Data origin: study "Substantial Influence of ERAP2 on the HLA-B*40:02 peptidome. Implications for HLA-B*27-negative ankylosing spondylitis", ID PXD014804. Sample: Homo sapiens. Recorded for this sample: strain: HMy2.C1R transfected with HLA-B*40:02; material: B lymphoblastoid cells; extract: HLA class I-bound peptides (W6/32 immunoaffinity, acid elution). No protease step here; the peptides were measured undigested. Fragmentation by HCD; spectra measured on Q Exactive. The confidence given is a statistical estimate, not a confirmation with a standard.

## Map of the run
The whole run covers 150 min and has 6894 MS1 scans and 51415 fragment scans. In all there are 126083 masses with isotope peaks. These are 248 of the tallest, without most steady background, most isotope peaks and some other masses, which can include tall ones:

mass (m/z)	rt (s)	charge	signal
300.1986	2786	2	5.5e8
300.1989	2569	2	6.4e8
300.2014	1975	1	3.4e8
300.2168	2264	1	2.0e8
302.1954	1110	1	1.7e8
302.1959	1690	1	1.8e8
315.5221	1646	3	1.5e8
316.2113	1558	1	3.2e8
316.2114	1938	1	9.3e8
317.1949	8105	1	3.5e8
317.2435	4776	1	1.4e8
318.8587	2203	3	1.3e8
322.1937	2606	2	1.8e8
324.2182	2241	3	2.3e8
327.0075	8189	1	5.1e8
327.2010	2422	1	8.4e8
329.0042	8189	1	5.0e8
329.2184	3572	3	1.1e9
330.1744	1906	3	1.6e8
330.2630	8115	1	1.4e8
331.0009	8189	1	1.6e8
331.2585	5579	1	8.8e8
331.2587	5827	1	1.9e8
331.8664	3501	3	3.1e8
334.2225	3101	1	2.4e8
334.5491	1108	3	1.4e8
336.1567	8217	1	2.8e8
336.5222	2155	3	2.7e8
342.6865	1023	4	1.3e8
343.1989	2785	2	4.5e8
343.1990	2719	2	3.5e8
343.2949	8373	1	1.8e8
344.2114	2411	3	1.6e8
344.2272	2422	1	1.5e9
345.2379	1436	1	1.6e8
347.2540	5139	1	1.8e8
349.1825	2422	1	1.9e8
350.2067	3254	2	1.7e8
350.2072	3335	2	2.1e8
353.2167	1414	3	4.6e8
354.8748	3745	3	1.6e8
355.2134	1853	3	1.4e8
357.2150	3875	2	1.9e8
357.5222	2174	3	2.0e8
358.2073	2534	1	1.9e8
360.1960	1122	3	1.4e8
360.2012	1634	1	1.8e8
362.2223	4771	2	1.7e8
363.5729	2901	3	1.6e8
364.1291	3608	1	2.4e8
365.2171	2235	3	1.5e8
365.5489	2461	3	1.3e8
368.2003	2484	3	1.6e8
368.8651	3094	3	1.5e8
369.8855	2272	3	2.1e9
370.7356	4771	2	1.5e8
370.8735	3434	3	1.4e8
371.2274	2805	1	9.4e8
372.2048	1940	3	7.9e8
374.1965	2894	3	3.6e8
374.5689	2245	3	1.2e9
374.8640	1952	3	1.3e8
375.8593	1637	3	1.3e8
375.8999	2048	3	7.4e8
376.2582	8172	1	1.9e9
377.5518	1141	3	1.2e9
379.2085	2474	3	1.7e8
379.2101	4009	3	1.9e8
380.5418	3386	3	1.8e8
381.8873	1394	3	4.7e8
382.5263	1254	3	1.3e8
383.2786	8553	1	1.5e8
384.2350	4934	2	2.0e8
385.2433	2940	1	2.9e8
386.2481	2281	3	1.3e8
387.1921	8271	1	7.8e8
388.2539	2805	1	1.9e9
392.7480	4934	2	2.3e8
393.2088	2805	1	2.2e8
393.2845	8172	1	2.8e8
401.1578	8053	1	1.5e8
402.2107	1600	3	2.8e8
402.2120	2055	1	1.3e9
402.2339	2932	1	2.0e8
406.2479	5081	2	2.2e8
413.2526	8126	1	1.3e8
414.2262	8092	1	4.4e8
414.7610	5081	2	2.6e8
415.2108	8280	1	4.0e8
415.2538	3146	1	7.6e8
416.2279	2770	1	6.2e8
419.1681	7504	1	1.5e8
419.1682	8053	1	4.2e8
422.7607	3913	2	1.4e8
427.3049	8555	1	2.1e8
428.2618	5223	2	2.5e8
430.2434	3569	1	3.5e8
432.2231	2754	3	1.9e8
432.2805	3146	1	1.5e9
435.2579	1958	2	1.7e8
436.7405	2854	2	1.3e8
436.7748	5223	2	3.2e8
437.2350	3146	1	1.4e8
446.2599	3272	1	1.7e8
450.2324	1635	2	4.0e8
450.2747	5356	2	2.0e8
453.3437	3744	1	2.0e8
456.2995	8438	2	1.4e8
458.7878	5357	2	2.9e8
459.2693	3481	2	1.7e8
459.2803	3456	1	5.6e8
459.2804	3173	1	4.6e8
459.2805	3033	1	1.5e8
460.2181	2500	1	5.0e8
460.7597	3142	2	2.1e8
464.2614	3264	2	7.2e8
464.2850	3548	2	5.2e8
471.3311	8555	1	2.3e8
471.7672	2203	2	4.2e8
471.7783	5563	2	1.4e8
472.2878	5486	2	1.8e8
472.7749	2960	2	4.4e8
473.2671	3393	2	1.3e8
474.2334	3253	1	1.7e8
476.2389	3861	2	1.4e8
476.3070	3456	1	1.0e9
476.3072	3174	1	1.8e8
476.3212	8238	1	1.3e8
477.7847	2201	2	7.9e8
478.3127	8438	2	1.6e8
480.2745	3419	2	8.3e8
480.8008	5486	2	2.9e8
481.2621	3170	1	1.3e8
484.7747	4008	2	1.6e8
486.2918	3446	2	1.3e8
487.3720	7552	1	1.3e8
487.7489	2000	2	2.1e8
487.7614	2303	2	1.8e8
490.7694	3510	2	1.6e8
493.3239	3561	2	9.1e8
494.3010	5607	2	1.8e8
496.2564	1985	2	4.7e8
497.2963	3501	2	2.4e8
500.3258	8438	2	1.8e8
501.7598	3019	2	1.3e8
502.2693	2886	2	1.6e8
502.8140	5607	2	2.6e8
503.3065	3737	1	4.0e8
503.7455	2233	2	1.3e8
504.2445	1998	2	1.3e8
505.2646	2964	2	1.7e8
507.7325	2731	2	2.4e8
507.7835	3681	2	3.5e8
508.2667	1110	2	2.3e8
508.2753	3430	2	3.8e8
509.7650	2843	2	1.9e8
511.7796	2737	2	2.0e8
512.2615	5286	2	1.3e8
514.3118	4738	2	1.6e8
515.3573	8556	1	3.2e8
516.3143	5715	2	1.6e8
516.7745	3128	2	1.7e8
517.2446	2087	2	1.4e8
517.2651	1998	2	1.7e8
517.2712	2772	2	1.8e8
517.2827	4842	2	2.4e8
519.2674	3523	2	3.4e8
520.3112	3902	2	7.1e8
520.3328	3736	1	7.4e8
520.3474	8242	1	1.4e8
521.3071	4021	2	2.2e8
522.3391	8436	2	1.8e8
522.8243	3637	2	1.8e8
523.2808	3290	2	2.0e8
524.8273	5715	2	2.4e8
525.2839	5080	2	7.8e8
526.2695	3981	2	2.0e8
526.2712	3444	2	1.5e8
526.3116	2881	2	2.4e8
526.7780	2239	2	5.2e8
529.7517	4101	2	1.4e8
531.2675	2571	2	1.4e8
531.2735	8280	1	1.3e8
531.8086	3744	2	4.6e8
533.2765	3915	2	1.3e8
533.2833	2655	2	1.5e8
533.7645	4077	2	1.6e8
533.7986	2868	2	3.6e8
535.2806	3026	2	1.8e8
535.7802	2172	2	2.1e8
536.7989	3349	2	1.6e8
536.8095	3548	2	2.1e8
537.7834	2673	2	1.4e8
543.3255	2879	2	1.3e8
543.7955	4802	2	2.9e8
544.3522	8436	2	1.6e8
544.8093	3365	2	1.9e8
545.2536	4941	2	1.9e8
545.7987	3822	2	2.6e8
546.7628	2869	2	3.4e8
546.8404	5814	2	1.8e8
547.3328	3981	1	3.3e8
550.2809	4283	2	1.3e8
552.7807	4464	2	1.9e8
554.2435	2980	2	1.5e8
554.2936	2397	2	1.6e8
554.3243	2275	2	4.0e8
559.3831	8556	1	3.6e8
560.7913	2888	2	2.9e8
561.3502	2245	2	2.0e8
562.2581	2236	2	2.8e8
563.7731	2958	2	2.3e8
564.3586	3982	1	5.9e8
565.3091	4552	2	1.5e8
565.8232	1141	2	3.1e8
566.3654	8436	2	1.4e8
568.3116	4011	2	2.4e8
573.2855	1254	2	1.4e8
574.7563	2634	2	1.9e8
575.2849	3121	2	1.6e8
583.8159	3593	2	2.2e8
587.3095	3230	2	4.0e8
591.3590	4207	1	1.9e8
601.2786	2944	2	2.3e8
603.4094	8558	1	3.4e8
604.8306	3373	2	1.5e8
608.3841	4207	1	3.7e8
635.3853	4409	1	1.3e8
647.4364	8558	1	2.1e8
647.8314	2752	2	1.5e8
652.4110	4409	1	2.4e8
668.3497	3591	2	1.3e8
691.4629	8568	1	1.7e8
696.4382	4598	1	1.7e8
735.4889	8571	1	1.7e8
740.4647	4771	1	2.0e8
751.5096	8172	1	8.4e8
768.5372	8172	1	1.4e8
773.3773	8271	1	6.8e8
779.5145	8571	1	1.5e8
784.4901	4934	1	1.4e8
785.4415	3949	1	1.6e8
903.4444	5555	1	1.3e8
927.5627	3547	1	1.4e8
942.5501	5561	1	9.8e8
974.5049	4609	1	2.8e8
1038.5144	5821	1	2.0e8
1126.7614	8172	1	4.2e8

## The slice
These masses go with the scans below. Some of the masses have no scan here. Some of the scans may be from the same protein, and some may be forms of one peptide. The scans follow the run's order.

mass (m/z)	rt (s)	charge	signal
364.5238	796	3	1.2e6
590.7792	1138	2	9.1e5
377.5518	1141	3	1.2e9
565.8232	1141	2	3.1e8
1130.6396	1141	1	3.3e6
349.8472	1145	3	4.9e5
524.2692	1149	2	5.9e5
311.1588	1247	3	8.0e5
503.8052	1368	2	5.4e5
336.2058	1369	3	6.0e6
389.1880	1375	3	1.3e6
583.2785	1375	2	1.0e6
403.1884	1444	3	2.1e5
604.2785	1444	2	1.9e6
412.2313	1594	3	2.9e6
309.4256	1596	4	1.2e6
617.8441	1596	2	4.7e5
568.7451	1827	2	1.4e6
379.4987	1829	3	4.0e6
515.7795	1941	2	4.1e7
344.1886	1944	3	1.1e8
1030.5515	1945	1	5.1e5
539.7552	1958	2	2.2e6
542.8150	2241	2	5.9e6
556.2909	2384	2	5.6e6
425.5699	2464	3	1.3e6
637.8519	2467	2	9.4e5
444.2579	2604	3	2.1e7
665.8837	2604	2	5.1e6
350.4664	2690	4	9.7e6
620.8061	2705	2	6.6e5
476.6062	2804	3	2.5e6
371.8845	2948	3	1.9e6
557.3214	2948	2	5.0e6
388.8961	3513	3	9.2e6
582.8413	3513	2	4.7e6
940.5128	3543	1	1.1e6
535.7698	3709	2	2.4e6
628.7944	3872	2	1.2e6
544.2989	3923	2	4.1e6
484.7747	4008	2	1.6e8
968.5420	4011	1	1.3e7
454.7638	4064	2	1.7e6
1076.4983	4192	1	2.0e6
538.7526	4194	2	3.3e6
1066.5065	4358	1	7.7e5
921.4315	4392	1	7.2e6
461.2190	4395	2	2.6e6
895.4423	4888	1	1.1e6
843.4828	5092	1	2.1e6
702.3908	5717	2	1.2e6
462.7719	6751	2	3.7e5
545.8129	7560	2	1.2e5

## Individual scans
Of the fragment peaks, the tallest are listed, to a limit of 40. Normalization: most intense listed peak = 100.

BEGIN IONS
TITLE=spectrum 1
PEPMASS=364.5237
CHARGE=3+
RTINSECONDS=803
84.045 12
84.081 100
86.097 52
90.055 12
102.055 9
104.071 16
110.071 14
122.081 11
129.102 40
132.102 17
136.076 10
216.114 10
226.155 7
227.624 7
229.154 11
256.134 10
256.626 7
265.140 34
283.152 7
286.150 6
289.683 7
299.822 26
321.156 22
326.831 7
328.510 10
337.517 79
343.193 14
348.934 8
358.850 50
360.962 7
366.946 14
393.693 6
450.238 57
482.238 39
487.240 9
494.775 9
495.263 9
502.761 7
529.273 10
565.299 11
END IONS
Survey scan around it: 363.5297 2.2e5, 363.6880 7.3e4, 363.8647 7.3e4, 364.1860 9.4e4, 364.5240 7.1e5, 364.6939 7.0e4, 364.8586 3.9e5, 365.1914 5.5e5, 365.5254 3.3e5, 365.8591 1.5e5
Ranked matches:
1. KERDGM[Oxidation]RAI [55%]
From: Mitotic spindle assembly checkpoint protein MAD1 (MAD1L1, Q9Y6D9), if the peptide is right
Explained peaks: 84.05: imm(E-H2O), 84.08: imm(K-NH3), 86.10: imm(L/I), 102.06: imm(E), 132.10: y1, 256.13: b4-H2O^2+, 256.63: b4-NH3^2+, 265.14: b4^2+, 343.19: parent-CH4SO^3+, 358.85: parent-NH3^3+, 450.24: y8-CH4SO^2+, 482.24: y8^2+, 529.27: b4

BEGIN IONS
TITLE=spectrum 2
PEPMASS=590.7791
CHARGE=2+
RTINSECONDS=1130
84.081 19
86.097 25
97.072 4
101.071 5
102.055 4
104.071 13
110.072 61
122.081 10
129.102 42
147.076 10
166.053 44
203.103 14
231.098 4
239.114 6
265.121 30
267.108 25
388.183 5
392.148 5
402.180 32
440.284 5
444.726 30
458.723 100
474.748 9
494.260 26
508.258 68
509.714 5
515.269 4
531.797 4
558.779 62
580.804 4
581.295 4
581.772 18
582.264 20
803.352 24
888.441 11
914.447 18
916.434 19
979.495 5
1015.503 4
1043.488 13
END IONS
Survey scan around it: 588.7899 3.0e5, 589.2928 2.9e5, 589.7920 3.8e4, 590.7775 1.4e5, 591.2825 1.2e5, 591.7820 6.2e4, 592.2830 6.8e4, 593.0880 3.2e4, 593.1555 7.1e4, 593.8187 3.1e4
Ranked matches:
1. HENREHLVM[Oxidation] [99%]
From: Dual specificity protein kinase CLK3 (CLK3, P49761)
Explained peaks: 86.10: imm(L/I), 102.06: imm(E), 110.07: imm(H), 166.05: y1, 239.11: a2, 265.12: y2, 267.11: b2, 402.18: b6^2+, 458.72: b7^2+, 508.26: b8^2+, 515.27: y4, 558.78: parent-CH4SO^2+, 581.77: parent-H2O^2+, 582.26: parent-NH3^2+, 803.35: b6, 888.44: a7, 914.45: y7, 916.43: b7, 979.50: y8-CH4SO, 1015.50: b8, 1043.49: y8

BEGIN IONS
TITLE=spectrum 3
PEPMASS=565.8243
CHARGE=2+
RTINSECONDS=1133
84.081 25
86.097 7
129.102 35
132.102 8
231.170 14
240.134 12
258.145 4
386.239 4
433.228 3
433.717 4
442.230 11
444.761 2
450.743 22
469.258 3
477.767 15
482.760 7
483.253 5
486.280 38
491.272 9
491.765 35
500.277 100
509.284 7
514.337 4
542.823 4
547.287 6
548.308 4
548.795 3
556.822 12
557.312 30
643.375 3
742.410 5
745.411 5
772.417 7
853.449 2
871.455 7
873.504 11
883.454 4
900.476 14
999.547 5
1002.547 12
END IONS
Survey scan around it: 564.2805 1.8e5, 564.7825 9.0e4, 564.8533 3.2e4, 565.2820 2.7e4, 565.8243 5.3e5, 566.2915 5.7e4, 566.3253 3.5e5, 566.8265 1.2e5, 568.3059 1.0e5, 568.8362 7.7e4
Ranked matches:
1. KEKKEEQVI [99%]
From: Small ribosomal subunit protein uS11 (RPS14, P62263)
Explained peaks: 84.08: imm(K-NH3), 86.10: imm(L/I), 132.10: y1, 231.17: y2, 240.13: b2-H2O, 258.15: b2, 386.24: b3, 442.23: b7-NH3^2+, 450.74: b7^2+, 491.27: b8-H2O^2+, 491.77: b8-NH3^2+, 500.28: b8^2+, 514.34: b4, 556.82: parent-H2O^2+, 557.31: parent-NH3^2+, 643.38: b5, 745.41: y6, 772.42: b6, 873.50: y7, 883.45: b7-NH3, 900.48: b7, 999.55: b8, 1002.55: y8

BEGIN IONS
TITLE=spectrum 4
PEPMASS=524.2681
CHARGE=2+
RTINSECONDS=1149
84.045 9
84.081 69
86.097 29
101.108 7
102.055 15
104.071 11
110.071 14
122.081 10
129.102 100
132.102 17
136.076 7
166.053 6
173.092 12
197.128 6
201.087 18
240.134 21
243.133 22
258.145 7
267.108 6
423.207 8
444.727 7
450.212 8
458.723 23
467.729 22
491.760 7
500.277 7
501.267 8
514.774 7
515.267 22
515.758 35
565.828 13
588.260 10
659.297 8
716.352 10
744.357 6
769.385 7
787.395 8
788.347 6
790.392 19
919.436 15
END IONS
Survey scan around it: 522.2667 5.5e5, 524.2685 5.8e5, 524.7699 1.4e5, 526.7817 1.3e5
Ranked matches:
1. KETNDKAEL [99%]
From: Protein Red (IK, Q13123)
Explained peaks: 84.05: imm(E-H2O), 84.08: imm(K-NH3), 86.10: imm(L/I), 101.11: a1, 102.06: imm(E), 132.10: y1, 173.09: AE-CO internal, 201.09: AE internal, 240.13: b2-H2O, 243.13: y2-H2O, 258.15: b2, 450.21: b8-NH3^2+, 458.72: b8^2+, 515.27: parent-H2O^2+, 515.76: parent-NH3^2+, 588.26: b5, 716.35: b6, 769.39: b7-H2O, 787.40: b7, 790.39: y7, 919.44: y8

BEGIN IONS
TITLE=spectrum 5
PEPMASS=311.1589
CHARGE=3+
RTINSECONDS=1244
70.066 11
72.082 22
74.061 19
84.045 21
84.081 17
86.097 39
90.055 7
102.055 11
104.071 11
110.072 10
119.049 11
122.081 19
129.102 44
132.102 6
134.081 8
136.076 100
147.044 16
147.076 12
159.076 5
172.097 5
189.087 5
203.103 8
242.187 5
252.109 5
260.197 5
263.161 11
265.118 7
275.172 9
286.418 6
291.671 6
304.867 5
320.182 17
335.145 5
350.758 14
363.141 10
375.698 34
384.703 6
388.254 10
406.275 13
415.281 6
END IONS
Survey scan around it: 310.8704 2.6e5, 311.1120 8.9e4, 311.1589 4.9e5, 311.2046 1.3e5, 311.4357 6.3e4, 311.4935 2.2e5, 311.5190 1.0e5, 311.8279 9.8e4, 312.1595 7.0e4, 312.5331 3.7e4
Ranked matches:
1. YEGGHIKGA [99%]
From: M-phase inducer phosphatase 1 (CDC25A, P30304)
Explained peaks: 84.05: imm(E-H2O), 84.08: imm(K-NH3), 86.10: imm(L/I), 90.06: y1, 102.06: imm(E), 110.07: imm(H), 136.08: imm(Y), 147.08: y2, 242.19: IK internal, 252.11: GGH internal, 263.16: y5^2+, 265.12: a2, 275.17: y3, 291.67: y6^2+, 320.18: y7^2+, 375.70: y8-H2O^2+, 384.70: y8^2+, 388.25: y4

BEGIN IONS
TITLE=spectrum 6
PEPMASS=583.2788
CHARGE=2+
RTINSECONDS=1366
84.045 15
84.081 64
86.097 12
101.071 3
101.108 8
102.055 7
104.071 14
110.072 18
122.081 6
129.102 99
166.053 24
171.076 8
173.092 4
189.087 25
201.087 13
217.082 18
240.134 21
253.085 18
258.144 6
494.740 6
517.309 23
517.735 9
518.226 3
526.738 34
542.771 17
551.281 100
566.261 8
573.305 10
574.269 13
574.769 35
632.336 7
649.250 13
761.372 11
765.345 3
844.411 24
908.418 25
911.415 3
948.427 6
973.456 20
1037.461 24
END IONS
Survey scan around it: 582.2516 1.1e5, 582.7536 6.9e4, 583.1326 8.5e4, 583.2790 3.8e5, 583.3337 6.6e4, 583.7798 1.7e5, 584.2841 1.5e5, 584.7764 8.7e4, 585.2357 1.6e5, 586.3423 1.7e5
Ranked matches:
1. KEM[Oxidation]EDTQRL [99%]
From: SMC5-SMC6 complex localization factor protein 2 (SLF2, Q8IX21)
Explained peaks: 84.05: imm(E-H2O), 84.08: imm(K-NH3), 86.10: imm(L/I), 101.07: imm(Q), 101.11: a1, 102.06: imm(E), 240.13: b2-H2O, 258.14: b2, 517.31: y4, 517.74: b8^2+, 551.28: parent-CH4SO^2+, 574.27: parent-H2O^2+, 574.77: parent-NH3^2+, 632.34: y5, 649.25: b5, 761.37: y6, 844.41: y7-CH4SO, 908.42: y7, 973.46: y8-CH4SO, 1037.46: y8

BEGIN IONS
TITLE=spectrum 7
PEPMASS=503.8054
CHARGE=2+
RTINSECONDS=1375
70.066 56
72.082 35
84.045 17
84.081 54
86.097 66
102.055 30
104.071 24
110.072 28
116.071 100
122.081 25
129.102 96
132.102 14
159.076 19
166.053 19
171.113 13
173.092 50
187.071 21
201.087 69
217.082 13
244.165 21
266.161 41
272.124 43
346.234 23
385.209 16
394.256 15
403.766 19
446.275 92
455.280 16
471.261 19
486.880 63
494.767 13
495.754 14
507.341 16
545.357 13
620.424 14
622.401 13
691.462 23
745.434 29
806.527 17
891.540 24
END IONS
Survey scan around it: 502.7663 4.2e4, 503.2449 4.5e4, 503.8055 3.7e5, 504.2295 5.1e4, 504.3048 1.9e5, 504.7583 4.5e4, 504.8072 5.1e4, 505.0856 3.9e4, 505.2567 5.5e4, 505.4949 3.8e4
Ranked matches:
1. AEALIKHKP [99%]
From: T-complex protein 1 subunit zeta (CCT6A, P40227)
Explained peaks: 70.07: imm(P), 84.05: imm(E-H2O), 84.08: imm(K-NH3), 86.10: imm(L/I), 102.06: imm(E), 110.07: imm(H), 116.07: y1, 173.09: a2, 201.09: b2, 244.17: y2, 266.16: KH internal, 272.12: b3, 385.21: b4, 394.26: KHK internal, 403.77: y7^2+, 446.28: b8^2+, 507.34: IKHK internal, 622.40: y5, 745.43: b7-H2O, 806.53: y7, 891.54: b8

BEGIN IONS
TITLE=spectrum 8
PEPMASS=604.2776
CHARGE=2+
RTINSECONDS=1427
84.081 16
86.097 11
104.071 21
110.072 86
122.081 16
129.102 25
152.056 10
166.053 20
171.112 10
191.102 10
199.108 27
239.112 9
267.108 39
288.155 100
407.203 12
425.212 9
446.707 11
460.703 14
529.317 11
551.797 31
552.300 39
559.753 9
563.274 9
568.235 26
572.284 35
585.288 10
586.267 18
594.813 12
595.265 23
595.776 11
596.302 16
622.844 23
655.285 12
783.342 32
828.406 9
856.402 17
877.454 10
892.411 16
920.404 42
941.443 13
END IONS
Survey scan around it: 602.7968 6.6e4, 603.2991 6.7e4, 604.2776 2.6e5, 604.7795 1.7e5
Ranked matches:
1. HEM[Oxidation]QIQHPTA [99%]
From: T-complex protein 1 subunit zeta (CCT6A, P40227)
Explained peaks: 86.10: imm(L/I), 110.07: imm(H), 171.11: PT-CO internal, 191.10: y2, 199.11: PT internal, 239.11: a2, 267.11: b2, 288.16: y3, 407.20: y4-H2O, 425.21: y4, 460.70: b7^2+, 559.75: b9^2+, 655.29: b5, 783.34: b6, 856.40: b7-CH4SO, 877.45: y8-CH4SO, 892.41: a7, 920.40: b7, 941.44: y8

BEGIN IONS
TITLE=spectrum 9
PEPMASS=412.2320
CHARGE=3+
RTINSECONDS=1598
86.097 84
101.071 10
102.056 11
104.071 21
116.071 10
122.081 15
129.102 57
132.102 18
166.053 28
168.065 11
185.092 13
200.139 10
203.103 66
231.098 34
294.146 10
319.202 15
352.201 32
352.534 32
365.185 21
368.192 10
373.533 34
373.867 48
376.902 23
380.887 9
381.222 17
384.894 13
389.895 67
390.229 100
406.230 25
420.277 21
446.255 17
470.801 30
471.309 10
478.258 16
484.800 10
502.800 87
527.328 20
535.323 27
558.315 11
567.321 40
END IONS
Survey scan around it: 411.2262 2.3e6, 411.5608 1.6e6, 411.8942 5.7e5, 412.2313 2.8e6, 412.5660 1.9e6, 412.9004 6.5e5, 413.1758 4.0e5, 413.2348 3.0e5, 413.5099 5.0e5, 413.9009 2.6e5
Ranked matches:
1. TEIREKLAKM[Oxidation] [98%]
From: Small ribosomal subunit protein eS24 (RPS24, P62847)
Explained peaks: 86.10: imm(L/I), 102.06: imm(E), 166.05: y1, 203.10: a2, 231.10: b2, 294.15: y2, 365.19: y3, 406.23: parent-H2O^3+, 446.26: y7^2+, 470.80: y8-CH4SO^2+, 502.80: y8^2+, 527.33: IREK internal, 535.32: b9^2+, 558.32: y9-H2O^2+, 567.32: y9^2+

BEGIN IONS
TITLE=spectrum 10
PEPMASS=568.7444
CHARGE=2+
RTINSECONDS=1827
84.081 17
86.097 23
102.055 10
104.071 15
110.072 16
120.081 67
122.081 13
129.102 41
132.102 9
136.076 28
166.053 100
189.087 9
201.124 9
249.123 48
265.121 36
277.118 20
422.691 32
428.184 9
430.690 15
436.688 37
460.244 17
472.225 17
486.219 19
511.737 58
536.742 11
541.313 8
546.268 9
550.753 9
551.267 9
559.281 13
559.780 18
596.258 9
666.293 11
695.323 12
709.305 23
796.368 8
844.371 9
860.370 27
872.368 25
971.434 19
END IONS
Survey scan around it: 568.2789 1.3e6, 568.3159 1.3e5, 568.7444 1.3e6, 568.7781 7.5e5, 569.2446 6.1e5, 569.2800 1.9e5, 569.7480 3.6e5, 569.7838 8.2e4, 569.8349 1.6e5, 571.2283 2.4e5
Ranked matches:
1. FEGHTHYVM[Oxidation] [99%]
From: Coatomer subunit beta' (COPB2, P35606)
Explained peaks: 102.06: imm(E), 110.07: imm(H), 120.08: imm(F), 136.08: imm(Y), 166.05: y1, 201.12: y2-CH4SO, 249.12: a2, 265.12: y2, 277.12: b2, 428.18: y3, 430.69: y7^2+, 436.69: b7^2+, 486.22: b8^2+, 536.74: parent-CH4SO^2+, 666.29: y5, 709.31: b6, 796.37: y7-CH4SO, 844.37: a7, 860.37: y7, 872.37: b7, 971.43: b8

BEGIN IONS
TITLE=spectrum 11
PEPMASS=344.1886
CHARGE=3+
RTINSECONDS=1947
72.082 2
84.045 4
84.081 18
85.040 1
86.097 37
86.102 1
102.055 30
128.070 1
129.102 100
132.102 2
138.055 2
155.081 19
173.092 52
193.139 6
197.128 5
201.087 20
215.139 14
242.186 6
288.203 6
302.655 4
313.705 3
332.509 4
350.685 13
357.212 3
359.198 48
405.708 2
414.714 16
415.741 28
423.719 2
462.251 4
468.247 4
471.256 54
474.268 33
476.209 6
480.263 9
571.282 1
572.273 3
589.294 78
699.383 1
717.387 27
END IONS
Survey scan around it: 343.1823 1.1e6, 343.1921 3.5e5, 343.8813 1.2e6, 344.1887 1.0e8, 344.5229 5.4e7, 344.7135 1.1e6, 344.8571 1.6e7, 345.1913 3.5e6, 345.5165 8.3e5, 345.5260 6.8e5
Ranked matches:
1. AEIKDGERL [99%]
From: Coatomer subunit beta' (COPB2, P35606)
Explained peaks: 84.05: imm(E-H2O), 84.08: imm(K-NH3), 86.10: imm(L/I), 102.06: imm(E), 132.10: y1, 173.09: a2, 201.09: b2, 242.19: IK internal, 288.20: y2, 350.69: y6-NH3^2+, 357.21: IKD internal, 359.20: y6^2+, 415.74: y7^2+, 471.26: y8-H2O^2+, 474.27: y4, 480.26: y8^2+, 571.28: y5-H2O, 572.27: y5-NH3, 589.29: y5, 699.38: y6-H2O, 717.39: y6

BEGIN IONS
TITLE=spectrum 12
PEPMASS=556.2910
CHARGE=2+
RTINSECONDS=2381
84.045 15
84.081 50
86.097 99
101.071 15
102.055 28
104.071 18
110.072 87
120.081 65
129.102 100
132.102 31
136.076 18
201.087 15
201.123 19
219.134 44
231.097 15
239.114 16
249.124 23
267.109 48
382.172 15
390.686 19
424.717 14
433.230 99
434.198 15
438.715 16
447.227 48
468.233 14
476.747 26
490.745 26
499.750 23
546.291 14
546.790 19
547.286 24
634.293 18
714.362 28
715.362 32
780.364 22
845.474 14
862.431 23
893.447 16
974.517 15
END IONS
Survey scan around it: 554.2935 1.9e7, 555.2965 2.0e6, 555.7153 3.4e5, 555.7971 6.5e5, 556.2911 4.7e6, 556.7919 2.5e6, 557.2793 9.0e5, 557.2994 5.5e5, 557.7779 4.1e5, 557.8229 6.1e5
Ranked matches:
1. HEQKEQISL [99%]
From: Serine/threonine-protein phosphatase 2A regulatory subunit B'' subunit beta (PPP2R3B, Q9Y5P8)
Explained peaks: 84.05: imm(E-H2O), 84.08: imm(K-NH3), 86.10: imm(L/I), 101.07: imm(Q), 102.06: imm(E), 110.07: imm(H), 132.10: y1, 201.12: y2-H2O, 219.13: y2, 239.11: a2, 267.11: b2, 382.17: b6-NH3^2+, 390.69: b6^2+, 438.72: b7-NH3^2+, 447.23: b7^2+, 490.75: b8^2+, 547.29: parent-H2O^2+, 634.29: b5-H2O, 780.36: b6, 845.47: y7, 893.45: b7, 974.52: y8

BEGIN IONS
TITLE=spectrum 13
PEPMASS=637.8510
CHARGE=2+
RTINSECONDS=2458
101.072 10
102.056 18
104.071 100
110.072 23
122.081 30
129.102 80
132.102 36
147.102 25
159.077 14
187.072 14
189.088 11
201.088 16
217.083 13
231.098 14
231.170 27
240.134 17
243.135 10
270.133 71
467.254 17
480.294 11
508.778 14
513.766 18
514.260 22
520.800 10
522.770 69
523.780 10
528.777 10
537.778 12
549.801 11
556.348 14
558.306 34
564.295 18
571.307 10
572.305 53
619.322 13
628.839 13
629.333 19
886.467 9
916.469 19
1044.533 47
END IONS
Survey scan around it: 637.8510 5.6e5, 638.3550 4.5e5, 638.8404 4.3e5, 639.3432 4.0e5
Ranked matches:
1. KEKGLSSGEQVL [90%]
From: Mannosyl-oligosaccharide glucosidase (MOGS, Q13724)
Explained peaks: 101.07: imm(Q), 102.06: imm(E), 132.10: y1, 231.17: y2, 240.13: b2-H2O, 513.77: b10-H2O^2+, 514.26: b10-NH3^2+, 522.77: b10^2+, 556.35: b5, 572.31: b11^2+, 629.33: parent-NH3^2+, 916.47: b9, 1044.53: b10

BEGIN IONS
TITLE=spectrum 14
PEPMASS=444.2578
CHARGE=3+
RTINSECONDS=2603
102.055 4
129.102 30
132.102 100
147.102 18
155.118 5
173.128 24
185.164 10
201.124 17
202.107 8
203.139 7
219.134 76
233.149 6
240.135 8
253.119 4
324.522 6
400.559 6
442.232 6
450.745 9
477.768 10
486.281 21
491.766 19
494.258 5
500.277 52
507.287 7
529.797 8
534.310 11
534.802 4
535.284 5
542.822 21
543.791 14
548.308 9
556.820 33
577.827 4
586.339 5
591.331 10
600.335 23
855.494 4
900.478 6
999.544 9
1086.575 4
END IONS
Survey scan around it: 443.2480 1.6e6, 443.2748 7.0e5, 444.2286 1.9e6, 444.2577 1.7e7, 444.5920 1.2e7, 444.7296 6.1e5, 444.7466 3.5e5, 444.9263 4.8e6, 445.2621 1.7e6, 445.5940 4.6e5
Relative to scan 3, this peptide measures about 200.12 Da heavier. Recurring here: scan 3's b7, b7^2+, b8, b8^2+ and y1.
Ranked matches:
1. KEKKEEQVISL [90%]
From: Small ribosomal subunit protein uS11 (RPS14, P62263)
Explained peaks: 102.06: imm(E), 132.10: y1, 201.12: y2-H2O, 219.13: y2, 240.14: b2-H2O, 442.23: b7-NH3^2+, 450.75: b7^2+, 491.77: b8-NH3^2+, 500.28: b8^2+, 548.31: b9-NH3^2+, 556.82: b9^2+, 591.33: b10-H2O^2+, 600.34: b10^2+, 900.48: b7, 999.54: b8

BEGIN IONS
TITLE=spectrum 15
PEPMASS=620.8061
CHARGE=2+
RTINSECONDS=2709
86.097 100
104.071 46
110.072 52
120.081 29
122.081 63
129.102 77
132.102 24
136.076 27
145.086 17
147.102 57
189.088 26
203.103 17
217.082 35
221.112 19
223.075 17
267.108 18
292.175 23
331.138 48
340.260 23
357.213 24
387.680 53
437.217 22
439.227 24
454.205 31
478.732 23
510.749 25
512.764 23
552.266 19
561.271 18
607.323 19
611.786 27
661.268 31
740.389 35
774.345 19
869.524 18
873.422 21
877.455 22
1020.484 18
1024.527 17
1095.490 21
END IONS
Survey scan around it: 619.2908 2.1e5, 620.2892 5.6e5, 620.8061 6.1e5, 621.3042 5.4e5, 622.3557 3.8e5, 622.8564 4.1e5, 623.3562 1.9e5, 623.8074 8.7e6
Ranked matches:
1. SEFHSRYITT [90%]
From: Serine/threonine-protein phosphatase 2A regulatory subunit B'' subunit beta (PPP2R3B, Q9Y5P8)
Explained peaks: 86.10: imm(L/I), 110.07: imm(H), 120.08: imm(F), 136.08: imm(Y), 189.09: a2, 203.10: y2-H2O, 217.08: b2, 221.11: y2, 439.23: y7^2+, 454.21: b7^2+, 510.75: b8^2+, 512.76: y8^2+, 552.27: b9-H2O^2+, 561.27: b9^2+, 611.79: parent-H2O^2+, 740.39: y6, 877.46: y7, 1020.48: b8, 1024.53: y8

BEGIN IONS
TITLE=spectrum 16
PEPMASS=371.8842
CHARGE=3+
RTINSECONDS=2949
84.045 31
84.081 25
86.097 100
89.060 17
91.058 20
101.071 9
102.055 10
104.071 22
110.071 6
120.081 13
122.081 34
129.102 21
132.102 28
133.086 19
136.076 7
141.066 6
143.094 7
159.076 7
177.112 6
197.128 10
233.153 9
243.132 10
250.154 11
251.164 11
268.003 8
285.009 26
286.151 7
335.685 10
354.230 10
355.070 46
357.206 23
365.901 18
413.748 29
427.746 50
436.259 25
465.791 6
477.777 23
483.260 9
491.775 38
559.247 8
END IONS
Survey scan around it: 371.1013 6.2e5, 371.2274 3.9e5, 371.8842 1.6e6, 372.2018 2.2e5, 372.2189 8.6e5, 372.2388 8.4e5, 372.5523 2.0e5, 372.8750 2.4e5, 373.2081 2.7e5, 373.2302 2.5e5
Ranked matches:
1. REVERALQL [85%]
From: Protein fem-1 homolog A (FEM1A, Q9BSK4)
Explained peaks: 84.05: imm(E-H2O), 86.10: imm(L/I), 101.07: imm(Q), 102.06: imm(E), 132.10: y1, 243.13: y2-NH3, 286.15: b2, 335.69: b5^2+, 427.75: b7^2+, 483.26: b8-NH3^2+, 491.78: b8^2+

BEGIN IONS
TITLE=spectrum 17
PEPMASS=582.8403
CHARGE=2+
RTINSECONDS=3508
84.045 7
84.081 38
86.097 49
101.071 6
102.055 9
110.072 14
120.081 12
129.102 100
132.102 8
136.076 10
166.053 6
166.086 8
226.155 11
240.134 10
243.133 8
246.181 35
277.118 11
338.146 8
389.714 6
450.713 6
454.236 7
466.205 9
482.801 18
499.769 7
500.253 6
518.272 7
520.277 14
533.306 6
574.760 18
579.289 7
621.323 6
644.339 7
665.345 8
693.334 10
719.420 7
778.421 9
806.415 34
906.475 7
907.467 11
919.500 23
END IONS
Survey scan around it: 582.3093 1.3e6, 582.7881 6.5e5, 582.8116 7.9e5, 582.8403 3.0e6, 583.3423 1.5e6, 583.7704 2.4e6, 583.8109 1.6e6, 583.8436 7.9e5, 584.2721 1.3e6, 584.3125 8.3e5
Ranked matches:
1. AEHQINLIKV [99%]
From: Small ribosomal subunit protein eS12 (RPS12, P25398)
Explained peaks: 84.05: imm(E-H2O), 84.08: imm(K-NH3), 86.10: imm(L/I), 101.07: imm(Q), 102.06: imm(E), 110.07: imm(H), 246.18: y2, 338.15: b3, 466.21: b4, 482.80: y8^2+, 579.29: b5, 693.33: b6, 778.42: a7, 806.42: b7, 919.50: b8

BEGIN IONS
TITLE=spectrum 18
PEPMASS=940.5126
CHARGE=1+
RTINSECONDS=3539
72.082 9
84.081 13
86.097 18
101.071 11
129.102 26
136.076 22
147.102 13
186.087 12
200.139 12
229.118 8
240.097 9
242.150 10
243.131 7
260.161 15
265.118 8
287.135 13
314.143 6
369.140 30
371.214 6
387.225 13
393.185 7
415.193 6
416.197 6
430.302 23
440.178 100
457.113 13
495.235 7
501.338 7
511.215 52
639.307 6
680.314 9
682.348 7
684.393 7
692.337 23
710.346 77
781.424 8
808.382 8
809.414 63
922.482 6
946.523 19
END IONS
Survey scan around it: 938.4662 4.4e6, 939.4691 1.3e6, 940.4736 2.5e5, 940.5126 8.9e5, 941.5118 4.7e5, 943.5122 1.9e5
Ranked matches:
1. [Gln->pyro-Glu]-QEQAAKAVL [98%]
From: Guanine nucleotide-binding protein-like 3-like protein (GNL3L, Q9NVN8)
Explained peaks: 72.08: imm(V), 84.08: imm(K-NH3), 86.10: imm(L/I), 101.07: imm(Q), 200.14: AK internal, 369.14: b3, 430.30: y4, 440.18: b4, 501.34: y5, 511.22: b5, 639.31: b6, 682.35: a7, 692.34: b7-H2O, 710.35: b7, 781.42: a8, 809.41: b8

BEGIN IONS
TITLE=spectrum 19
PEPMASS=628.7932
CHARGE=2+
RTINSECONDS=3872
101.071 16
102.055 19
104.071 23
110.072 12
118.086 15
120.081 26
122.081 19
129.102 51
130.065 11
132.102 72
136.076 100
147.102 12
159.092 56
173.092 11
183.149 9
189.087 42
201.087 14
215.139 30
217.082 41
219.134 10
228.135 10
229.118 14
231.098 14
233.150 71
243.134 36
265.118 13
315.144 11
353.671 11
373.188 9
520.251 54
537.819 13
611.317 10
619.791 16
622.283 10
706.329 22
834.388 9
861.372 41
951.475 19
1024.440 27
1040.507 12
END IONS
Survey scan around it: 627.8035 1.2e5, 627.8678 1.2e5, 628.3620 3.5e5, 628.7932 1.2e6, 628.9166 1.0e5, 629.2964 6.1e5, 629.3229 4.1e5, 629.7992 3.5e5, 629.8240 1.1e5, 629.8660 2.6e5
Ranked matches:
1. SEWKDTNYTL [90%]
From: Complement component 1 Q subcomponent-binding protein, mitochondrial (C1QBP, Q07021)
Explained peaks: 102.06: imm(E), 132.10: y1, 136.08: imm(Y), 159.09: imm(W), 189.09: a2, 215.14: y2-H2O, 217.08: b2, 233.15: y2, 265.12: YT internal, 619.79: parent-H2O^2+, 861.37: b7, 1024.44: b8, 1040.51: y8

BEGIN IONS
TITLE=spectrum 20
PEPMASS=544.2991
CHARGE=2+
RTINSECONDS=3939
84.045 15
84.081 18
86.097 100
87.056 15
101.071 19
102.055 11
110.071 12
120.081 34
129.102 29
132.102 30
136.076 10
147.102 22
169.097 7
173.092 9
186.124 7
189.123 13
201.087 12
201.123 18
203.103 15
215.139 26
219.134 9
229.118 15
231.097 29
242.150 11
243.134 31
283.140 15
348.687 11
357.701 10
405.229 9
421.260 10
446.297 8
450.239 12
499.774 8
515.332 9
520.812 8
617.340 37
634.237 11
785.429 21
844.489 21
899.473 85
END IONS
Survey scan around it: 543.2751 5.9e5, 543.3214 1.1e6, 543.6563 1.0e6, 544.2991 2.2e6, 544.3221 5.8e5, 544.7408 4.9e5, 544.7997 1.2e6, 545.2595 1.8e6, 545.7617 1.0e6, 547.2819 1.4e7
Ranked matches: no confident match

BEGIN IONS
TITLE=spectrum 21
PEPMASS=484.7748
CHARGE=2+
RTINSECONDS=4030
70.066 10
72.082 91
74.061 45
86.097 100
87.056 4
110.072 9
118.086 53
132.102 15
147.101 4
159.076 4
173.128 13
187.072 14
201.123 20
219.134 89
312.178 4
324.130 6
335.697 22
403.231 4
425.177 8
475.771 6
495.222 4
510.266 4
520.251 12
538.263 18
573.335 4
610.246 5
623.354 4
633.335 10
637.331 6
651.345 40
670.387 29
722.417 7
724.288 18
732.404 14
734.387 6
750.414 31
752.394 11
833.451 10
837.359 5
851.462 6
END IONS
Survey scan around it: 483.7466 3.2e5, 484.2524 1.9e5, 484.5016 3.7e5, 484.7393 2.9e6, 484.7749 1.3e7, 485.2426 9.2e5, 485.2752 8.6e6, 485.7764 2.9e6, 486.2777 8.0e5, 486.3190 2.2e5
Ranked matches:
1. GEHTLLVTV [99%]
From: Ragulator complex protein LAMTOR4 (LAMTOR4, Q0VGL1)
Explained peaks: 72.08: imm(V), 74.06: imm(T), 86.10: imm(L/I), 110.07: imm(H), 118.09: y1, 159.08: a2, 187.07: b2, 201.12: y2-H2O, 219.13: y2, 324.13: b3, 425.18: b4, 475.77: parent-H2O^2+, 510.27: a5, 520.25: b5-H2O, 538.26: b5, 623.35: a6, 633.34: b6-H2O, 651.35: b6, 722.42: a7, 732.40: b7-H2O, 750.41: b7, 833.45: b8-H2O, 851.46: b8

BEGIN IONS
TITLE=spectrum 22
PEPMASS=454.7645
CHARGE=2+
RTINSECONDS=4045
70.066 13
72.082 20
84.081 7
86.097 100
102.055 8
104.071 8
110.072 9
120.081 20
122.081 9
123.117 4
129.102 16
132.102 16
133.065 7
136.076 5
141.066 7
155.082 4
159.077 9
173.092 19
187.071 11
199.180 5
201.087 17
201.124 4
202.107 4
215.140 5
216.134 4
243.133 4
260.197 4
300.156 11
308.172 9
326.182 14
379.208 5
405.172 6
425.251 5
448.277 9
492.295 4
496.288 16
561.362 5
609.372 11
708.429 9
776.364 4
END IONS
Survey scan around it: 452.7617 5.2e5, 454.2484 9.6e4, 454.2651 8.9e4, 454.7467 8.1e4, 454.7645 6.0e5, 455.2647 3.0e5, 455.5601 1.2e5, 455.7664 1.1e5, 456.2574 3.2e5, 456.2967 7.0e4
Ranked matches:
1. ADLLAVHAV [99%]
From: Biorientation of chromosomes in cell division protein 1-like 1 (BOD1L1, Q8NFC6)
Explained peaks: 72.08: imm(V), 86.10: imm(L/I), 110.07: imm(H), 159.08: a2, 187.07: b2, 300.16: b3, 308.17: y3-H2O, 326.18: y3, 379.21: AVHA internal, 425.25: y4, 496.29: y5, 609.37: y6

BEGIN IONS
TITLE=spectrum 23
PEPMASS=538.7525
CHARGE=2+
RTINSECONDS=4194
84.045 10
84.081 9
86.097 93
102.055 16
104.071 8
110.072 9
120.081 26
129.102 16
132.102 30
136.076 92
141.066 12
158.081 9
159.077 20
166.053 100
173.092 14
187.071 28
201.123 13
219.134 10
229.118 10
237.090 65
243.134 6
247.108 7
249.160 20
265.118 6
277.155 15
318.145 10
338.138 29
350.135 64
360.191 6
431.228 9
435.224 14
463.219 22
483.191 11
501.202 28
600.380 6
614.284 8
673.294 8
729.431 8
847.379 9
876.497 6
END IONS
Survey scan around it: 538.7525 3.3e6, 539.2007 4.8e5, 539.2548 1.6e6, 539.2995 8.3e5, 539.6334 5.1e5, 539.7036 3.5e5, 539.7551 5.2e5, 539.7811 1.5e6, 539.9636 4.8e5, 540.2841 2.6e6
Ranked matches:
1. GEYIIYTAM[Oxidation] [99%]
From: Coatomer subunit beta' (COPB2, P35606)
Explained peaks: 84.05: imm(E-H2O), 86.10: imm(L/I), 102.06: imm(E), 136.08: imm(Y), 159.08: a2, 166.05: y1, 173.09: y2-CH4SO, 187.07: b2, 237.09: y2, 247.11: YT-H2O internal, 249.16: YI-CO internal, 265.12: YT internal, 277.16: YI internal, 338.14: y3, 350.14: b3, 435.22: a4, 463.22: b4, 483.19: y4-H2O, 501.20: y4, 614.28: y5

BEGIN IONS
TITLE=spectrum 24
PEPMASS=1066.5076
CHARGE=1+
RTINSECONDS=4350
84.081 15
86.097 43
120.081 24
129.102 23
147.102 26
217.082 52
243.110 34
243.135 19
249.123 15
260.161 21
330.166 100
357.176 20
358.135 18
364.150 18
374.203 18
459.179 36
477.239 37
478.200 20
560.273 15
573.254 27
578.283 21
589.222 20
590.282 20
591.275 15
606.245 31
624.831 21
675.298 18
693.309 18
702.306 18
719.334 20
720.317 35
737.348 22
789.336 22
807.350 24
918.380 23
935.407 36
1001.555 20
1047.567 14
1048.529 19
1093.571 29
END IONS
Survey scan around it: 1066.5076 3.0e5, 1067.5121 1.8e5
Ranked matches:
1. SEIFTDNQI [99%]
From: Zinc finger and BTB domain-containing protein 40 (ZBTB40, Q9NUA8)
Explained peaks: 86.10: imm(L/I), 120.08: imm(F), 217.08: b2, 243.11: NQ internal, 243.14: EI internal, 249.12: FT internal, 260.16: y2, 330.17: b3, 358.14: DNQ internal, 364.15: FTD internal, 374.20: y3, 477.24: b4, 560.27: b5-H2O, 573.25: y5-NH3, 578.28: b5, 590.28: y5, 675.30: b6-H2O, 693.31: b6, 719.33: y6-H2O, 720.32: y6-NH3, 737.35: y6, 789.34: b7-H2O, 807.35: b7, 918.38: b8-NH3, 935.41: b8

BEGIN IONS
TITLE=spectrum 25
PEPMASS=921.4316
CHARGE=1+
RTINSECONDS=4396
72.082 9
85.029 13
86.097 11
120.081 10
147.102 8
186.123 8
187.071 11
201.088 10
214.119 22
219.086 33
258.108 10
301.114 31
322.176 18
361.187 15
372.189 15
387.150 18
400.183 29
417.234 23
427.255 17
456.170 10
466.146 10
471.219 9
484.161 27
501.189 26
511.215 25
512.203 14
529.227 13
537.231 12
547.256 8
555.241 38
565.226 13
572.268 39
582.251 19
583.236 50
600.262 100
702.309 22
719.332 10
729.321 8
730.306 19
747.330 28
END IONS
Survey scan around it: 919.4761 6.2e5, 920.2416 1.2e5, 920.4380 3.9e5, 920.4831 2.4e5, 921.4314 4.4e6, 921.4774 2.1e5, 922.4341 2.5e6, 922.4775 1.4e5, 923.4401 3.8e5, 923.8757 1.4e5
Ranked matches:
1. AEGENVFGV [99%]
From: Small ribosomal subunit protein uS11 (RPS14, P62263)
Explained peaks: 72.08: imm(V), 120.08: imm(F), 186.12: NV-CO internal, 187.07: EG internal, 201.09: b2, 214.12: NV internal, 258.11: b3, 301.11: GEN internal, 322.18: y3, 361.19: NVF internal, 387.15: b4, 400.18: GENV internal, 501.19: b5, 572.27: a6, 582.25: b6-H2O, 583.24: b6-NH3, 600.26: b6, 719.33: a7, 729.32: b7-H2O, 730.31: b7-NH3, 747.33: b7

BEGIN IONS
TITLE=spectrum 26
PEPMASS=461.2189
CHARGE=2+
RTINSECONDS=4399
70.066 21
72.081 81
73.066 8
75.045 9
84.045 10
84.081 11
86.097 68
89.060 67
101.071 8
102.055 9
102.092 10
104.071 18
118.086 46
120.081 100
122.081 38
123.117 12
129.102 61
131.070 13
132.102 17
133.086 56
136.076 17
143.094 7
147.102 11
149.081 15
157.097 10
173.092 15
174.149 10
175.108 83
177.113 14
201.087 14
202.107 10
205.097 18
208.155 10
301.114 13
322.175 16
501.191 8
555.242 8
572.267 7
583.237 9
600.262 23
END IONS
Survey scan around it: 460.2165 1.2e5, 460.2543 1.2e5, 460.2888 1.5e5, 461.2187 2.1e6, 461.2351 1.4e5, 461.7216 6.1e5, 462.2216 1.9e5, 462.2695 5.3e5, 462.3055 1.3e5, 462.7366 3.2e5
Same neutral mass as scan 25, in a different charge state and at about the same time. Shared peaks include scan 25's b2, b5, b6 and y3.
Ranked matches:
1. AEGENVFGV [99%]
From: Small ribosomal subunit protein uS11 (RPS14, P62263)
Explained peaks: 72.08: imm(V), 84.05: imm(E-H2O), 102.06: imm(E), 118.09: y1, 120.08: imm(F), 157.10: y2-H2O, 173.09: a2, 175.11: y2, 201.09: b2, 205.10: FG internal, 301.11: GEN internal, 322.18: y3, 501.19: b5, 572.27: a6, 583.24: b6-NH3, 600.26: b6

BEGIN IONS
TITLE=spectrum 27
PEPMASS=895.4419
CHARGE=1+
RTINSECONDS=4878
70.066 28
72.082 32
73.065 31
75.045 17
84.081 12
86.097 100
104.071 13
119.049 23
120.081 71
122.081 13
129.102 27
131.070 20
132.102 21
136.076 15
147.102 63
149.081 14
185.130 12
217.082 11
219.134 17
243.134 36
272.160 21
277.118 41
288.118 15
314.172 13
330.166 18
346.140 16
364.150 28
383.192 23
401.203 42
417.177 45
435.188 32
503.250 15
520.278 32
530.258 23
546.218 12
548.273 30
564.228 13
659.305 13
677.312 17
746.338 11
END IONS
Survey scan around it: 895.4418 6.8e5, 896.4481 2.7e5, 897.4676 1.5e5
Ranked matches:
1. FESALESL [99%]
From: Fanconi anemia group J protein (BRIP1, Q9BX63)
Explained peaks: 86.10: imm(L/I), 120.08: imm(F), 132.10: y1, 185.13: AL internal, 217.08: ES internal, 219.13: y2, 243.13: LE internal, 272.16: SAL internal, 277.12: b2, 288.12: ESA internal, 314.17: ALE internal, 330.17: y3-H2O, 364.15: b3, 401.20: ESAL internal, 417.18: b4-H2O, 435.19: b4, 520.28: a5, 530.26: b5-H2O, 548.27: b5, 659.31: b6-H2O, 677.31: b6, 746.34: b7-H2O

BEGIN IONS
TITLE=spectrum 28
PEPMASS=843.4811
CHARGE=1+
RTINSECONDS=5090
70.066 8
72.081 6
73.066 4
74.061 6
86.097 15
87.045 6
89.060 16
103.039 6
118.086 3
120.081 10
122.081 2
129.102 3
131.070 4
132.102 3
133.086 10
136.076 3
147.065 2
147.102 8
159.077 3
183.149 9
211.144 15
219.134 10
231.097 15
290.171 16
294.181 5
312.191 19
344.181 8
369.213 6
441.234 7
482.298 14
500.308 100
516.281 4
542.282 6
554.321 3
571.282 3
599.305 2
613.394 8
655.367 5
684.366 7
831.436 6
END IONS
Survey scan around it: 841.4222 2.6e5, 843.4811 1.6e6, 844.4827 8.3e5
Ranked matches:
1. TEIPLTGL [99%]
From: Centrosomal protein of 120 kDa (CEP120, Q8N960)
Explained peaks: 70.07: imm(P), 74.06: a1, 86.10: imm(L/I), 132.10: y1, 159.08: TG internal, 183.15: IP-CO internal, 211.14: IP internal, 231.10: b2, 290.17: y3, 294.18: PLT-H2O internal, 312.19: PLT internal, 344.18: b3, 369.21: PLTG internal, 441.23: b4, 482.30: y5-H2O, 500.31: y5, 554.32: b5, 613.39: y6, 655.37: b6

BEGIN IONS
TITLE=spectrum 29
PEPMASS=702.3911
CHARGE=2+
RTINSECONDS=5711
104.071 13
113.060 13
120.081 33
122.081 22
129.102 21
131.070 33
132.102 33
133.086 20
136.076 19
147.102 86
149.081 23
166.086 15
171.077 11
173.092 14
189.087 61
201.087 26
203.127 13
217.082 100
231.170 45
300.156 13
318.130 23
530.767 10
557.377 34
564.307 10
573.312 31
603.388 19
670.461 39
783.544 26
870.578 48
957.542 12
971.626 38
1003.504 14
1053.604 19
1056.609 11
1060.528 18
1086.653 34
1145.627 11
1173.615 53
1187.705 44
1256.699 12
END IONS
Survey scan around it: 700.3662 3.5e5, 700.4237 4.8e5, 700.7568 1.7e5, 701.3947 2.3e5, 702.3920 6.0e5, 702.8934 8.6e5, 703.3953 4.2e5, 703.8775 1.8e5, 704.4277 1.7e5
Ranked matches:
1. SETDTSLIRGLVL [99%]
From: T-complex protein 1 subunit zeta (CCT6A, P40227)
Explained peaks: 132.10: y1, 189.09: a2, 217.08: b2, 231.17: y2, 318.13: b3, 530.77: b10^2+, 557.38: y5, 670.46: y6, 783.54: y7, 870.58: y8, 971.63: y9, 1003.50: b9, 1060.53: b10, 1086.65: y10, 1173.62: b11, 1187.71: y11

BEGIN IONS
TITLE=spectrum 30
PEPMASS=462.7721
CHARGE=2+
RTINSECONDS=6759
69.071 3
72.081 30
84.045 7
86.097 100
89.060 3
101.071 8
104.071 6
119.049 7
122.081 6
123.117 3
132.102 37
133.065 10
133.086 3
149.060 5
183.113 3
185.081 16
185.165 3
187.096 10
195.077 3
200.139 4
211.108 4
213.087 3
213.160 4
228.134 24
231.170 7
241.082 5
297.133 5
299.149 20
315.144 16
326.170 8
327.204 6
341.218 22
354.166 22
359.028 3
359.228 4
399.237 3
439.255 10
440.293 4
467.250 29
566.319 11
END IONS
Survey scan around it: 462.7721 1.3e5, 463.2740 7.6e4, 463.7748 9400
Ranked matches:
1. [Gln->pyro-Glu]-QEILVQVI [99%]
From: Integrin alpha-L (ITGAL, P20701)
Explained peaks: 72.08: imm(V), 84.05: a1, 86.10: imm(L/I), 101.07: imm(Q), 132.10: y1, 200.14: VQ-CO internal, 213.09: a2, 213.16: y2-H2O, 228.13: VQ internal, 231.17: y2, 241.08: b2, 326.17: a3, 327.20: VQV internal, 341.22: y3-H2O, 354.17: b3, 359.23: y3, 439.26: a4, 467.25: b4, 566.32: b5

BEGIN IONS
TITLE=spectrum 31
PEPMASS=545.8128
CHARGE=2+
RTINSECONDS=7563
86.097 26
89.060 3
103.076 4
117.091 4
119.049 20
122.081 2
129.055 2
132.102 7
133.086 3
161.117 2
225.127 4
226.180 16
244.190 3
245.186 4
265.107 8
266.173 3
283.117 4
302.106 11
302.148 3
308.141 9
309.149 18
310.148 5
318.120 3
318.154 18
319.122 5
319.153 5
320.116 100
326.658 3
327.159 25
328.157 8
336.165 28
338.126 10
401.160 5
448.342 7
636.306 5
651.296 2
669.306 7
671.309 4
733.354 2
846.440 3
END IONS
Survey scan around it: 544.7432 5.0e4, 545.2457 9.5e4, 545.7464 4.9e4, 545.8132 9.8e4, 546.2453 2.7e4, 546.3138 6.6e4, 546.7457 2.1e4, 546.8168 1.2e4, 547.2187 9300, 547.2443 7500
Ranked matches:
1. VELM[Oxidation]FPLLL [90%]
From: Retinol dehydrogenase 11 (RDH11, Q8TC12)
Explained peaks: 86.10: imm(L/I), 132.10: y1, 245.19: y2, 636.31: b5, 733.35: b6, 846.44: b7

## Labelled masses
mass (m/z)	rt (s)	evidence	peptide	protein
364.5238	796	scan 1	KERDGM[Oxidation]RAI (uncertain)	MAD1L1, if the peptide is right
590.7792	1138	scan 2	HENREHLVM[Oxidation]	CLK3
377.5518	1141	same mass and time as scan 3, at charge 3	KEKKEEQVI	RPS14
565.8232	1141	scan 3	KEKKEEQVI	RPS14
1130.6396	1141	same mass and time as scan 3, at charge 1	KEKKEEQVI	RPS14
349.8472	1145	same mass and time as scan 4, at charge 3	KETNDKAEL	IK
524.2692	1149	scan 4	KETNDKAEL	IK
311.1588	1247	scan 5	YEGGHIKGA	CDC25A
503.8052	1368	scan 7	AEALIKHKP	CCT6A
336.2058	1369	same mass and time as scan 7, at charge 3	AEALIKHKP	CCT6A
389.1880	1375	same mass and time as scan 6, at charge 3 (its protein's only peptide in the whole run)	KEM[Oxidation]EDTQRL	SLF2 (rests on one peptide)
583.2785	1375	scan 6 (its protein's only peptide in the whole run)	KEM[Oxidation]EDTQRL	SLF2 (rests on one peptide)
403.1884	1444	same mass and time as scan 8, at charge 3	HEM[Oxidation]QIQHPTA	CCT6A
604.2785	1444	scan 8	HEM[Oxidation]QIQHPTA	CCT6A
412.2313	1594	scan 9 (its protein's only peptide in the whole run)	TEIREKLAKM[Oxidation]	RPS24 (rests on one peptide)
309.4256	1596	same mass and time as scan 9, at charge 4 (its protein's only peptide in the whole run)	TEIREKLAKM[Oxidation]	RPS24 (rests on one peptide)
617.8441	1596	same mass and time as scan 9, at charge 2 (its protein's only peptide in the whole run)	TEIREKLAKM[Oxidation]	RPS24 (rests on one peptide)
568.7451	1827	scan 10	FEGHTHYVM[Oxidation]	COPB2
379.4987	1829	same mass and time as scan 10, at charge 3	FEGHTHYVM[Oxidation]	COPB2
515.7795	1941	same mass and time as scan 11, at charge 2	AEIKDGERL	COPB2
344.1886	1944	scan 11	AEIKDGERL	COPB2
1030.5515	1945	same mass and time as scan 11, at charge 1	AEIKDGERL	COPB2
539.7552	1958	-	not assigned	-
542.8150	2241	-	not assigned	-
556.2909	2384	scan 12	HEQKEQISL	PPP2R3B
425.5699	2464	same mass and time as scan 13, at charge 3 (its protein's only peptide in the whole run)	KEKGLSSGEQVL	MOGS (rests on one peptide)
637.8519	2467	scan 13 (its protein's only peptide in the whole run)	KEKGLSSGEQVL	MOGS (rests on one peptide)
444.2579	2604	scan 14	KEKKEEQVISL	RPS14
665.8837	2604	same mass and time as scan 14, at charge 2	KEKKEEQVISL	RPS14
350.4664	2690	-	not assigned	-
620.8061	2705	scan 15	SEFHSRYITT	PPP2R3B
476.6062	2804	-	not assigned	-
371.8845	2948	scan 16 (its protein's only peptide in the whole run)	REVERALQL	FEM1A (rests on one peptide)
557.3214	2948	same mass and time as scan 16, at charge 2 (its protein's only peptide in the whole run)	REVERALQL	FEM1A (rests on one peptide)
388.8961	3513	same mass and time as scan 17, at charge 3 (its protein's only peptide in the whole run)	AEHQINLIKV	RPS12 (rests on one peptide)
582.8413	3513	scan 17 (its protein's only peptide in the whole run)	AEHQINLIKV	RPS12 (rests on one peptide)
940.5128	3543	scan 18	[Gln->pyro-Glu]-QEQAAKAVL	GNL3L
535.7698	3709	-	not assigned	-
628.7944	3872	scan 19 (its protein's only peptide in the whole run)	SEWKDTNYTL	C1QBP (rests on one peptide)
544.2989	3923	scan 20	not assigned	-
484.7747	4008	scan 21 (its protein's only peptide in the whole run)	GEHTLLVTV	LAMTOR4 (rests on one peptide)
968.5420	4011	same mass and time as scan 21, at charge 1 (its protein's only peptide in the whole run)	GEHTLLVTV	LAMTOR4 (rests on one peptide)
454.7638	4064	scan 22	ADLLAVHAV	BOD1L1
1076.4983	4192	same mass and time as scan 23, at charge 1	GEYIIYTAM[Oxidation]	COPB2
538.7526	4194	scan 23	GEYIIYTAM[Oxidation]	COPB2
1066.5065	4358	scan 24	SEIFTDNQI	ZBTB40
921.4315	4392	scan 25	AEGENVFGV	RPS14
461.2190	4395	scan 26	AEGENVFGV	RPS14
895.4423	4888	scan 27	FESALESL	BRIP1
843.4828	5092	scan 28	TEIPLTGL	CEP120
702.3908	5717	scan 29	SETDTSLIRGLVL	CCT6A
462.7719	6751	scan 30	[Gln->pyro-Glu]-QEILVQVI	ITGAL
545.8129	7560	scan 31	VELM[Oxidation]FPLLL	RDH11

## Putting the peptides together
- Scans 3, 14, 25 and 26: 3 peptides of Small ribosomal subunit protein uS11 (RPS14, P62263). These scans cover residues 7-17 and 22-30 of its 151 residues.
- Scans 7, 8 and 29: 3 peptides of T-complex protein 1 subunit zeta (CCT6A, P40227). These scans cover residues 65-74, 200-212 and 419-427 of its 531 residues.
- Scans 10, 11 and 23: 3 peptides of Coatomer subunit beta' (COPB2, P35606). These scans cover residues 138-146, 333-341 and 373-381 of its 906 residues.
- Scans 12 and 15: 2 peptides of Serine/threonine-protein phosphatase 2A regulatory subunit B'' subunit beta (PPP2R3B, Q9Y5P8). These scans cover residues 255-264 and 480-488 of its 575 residues.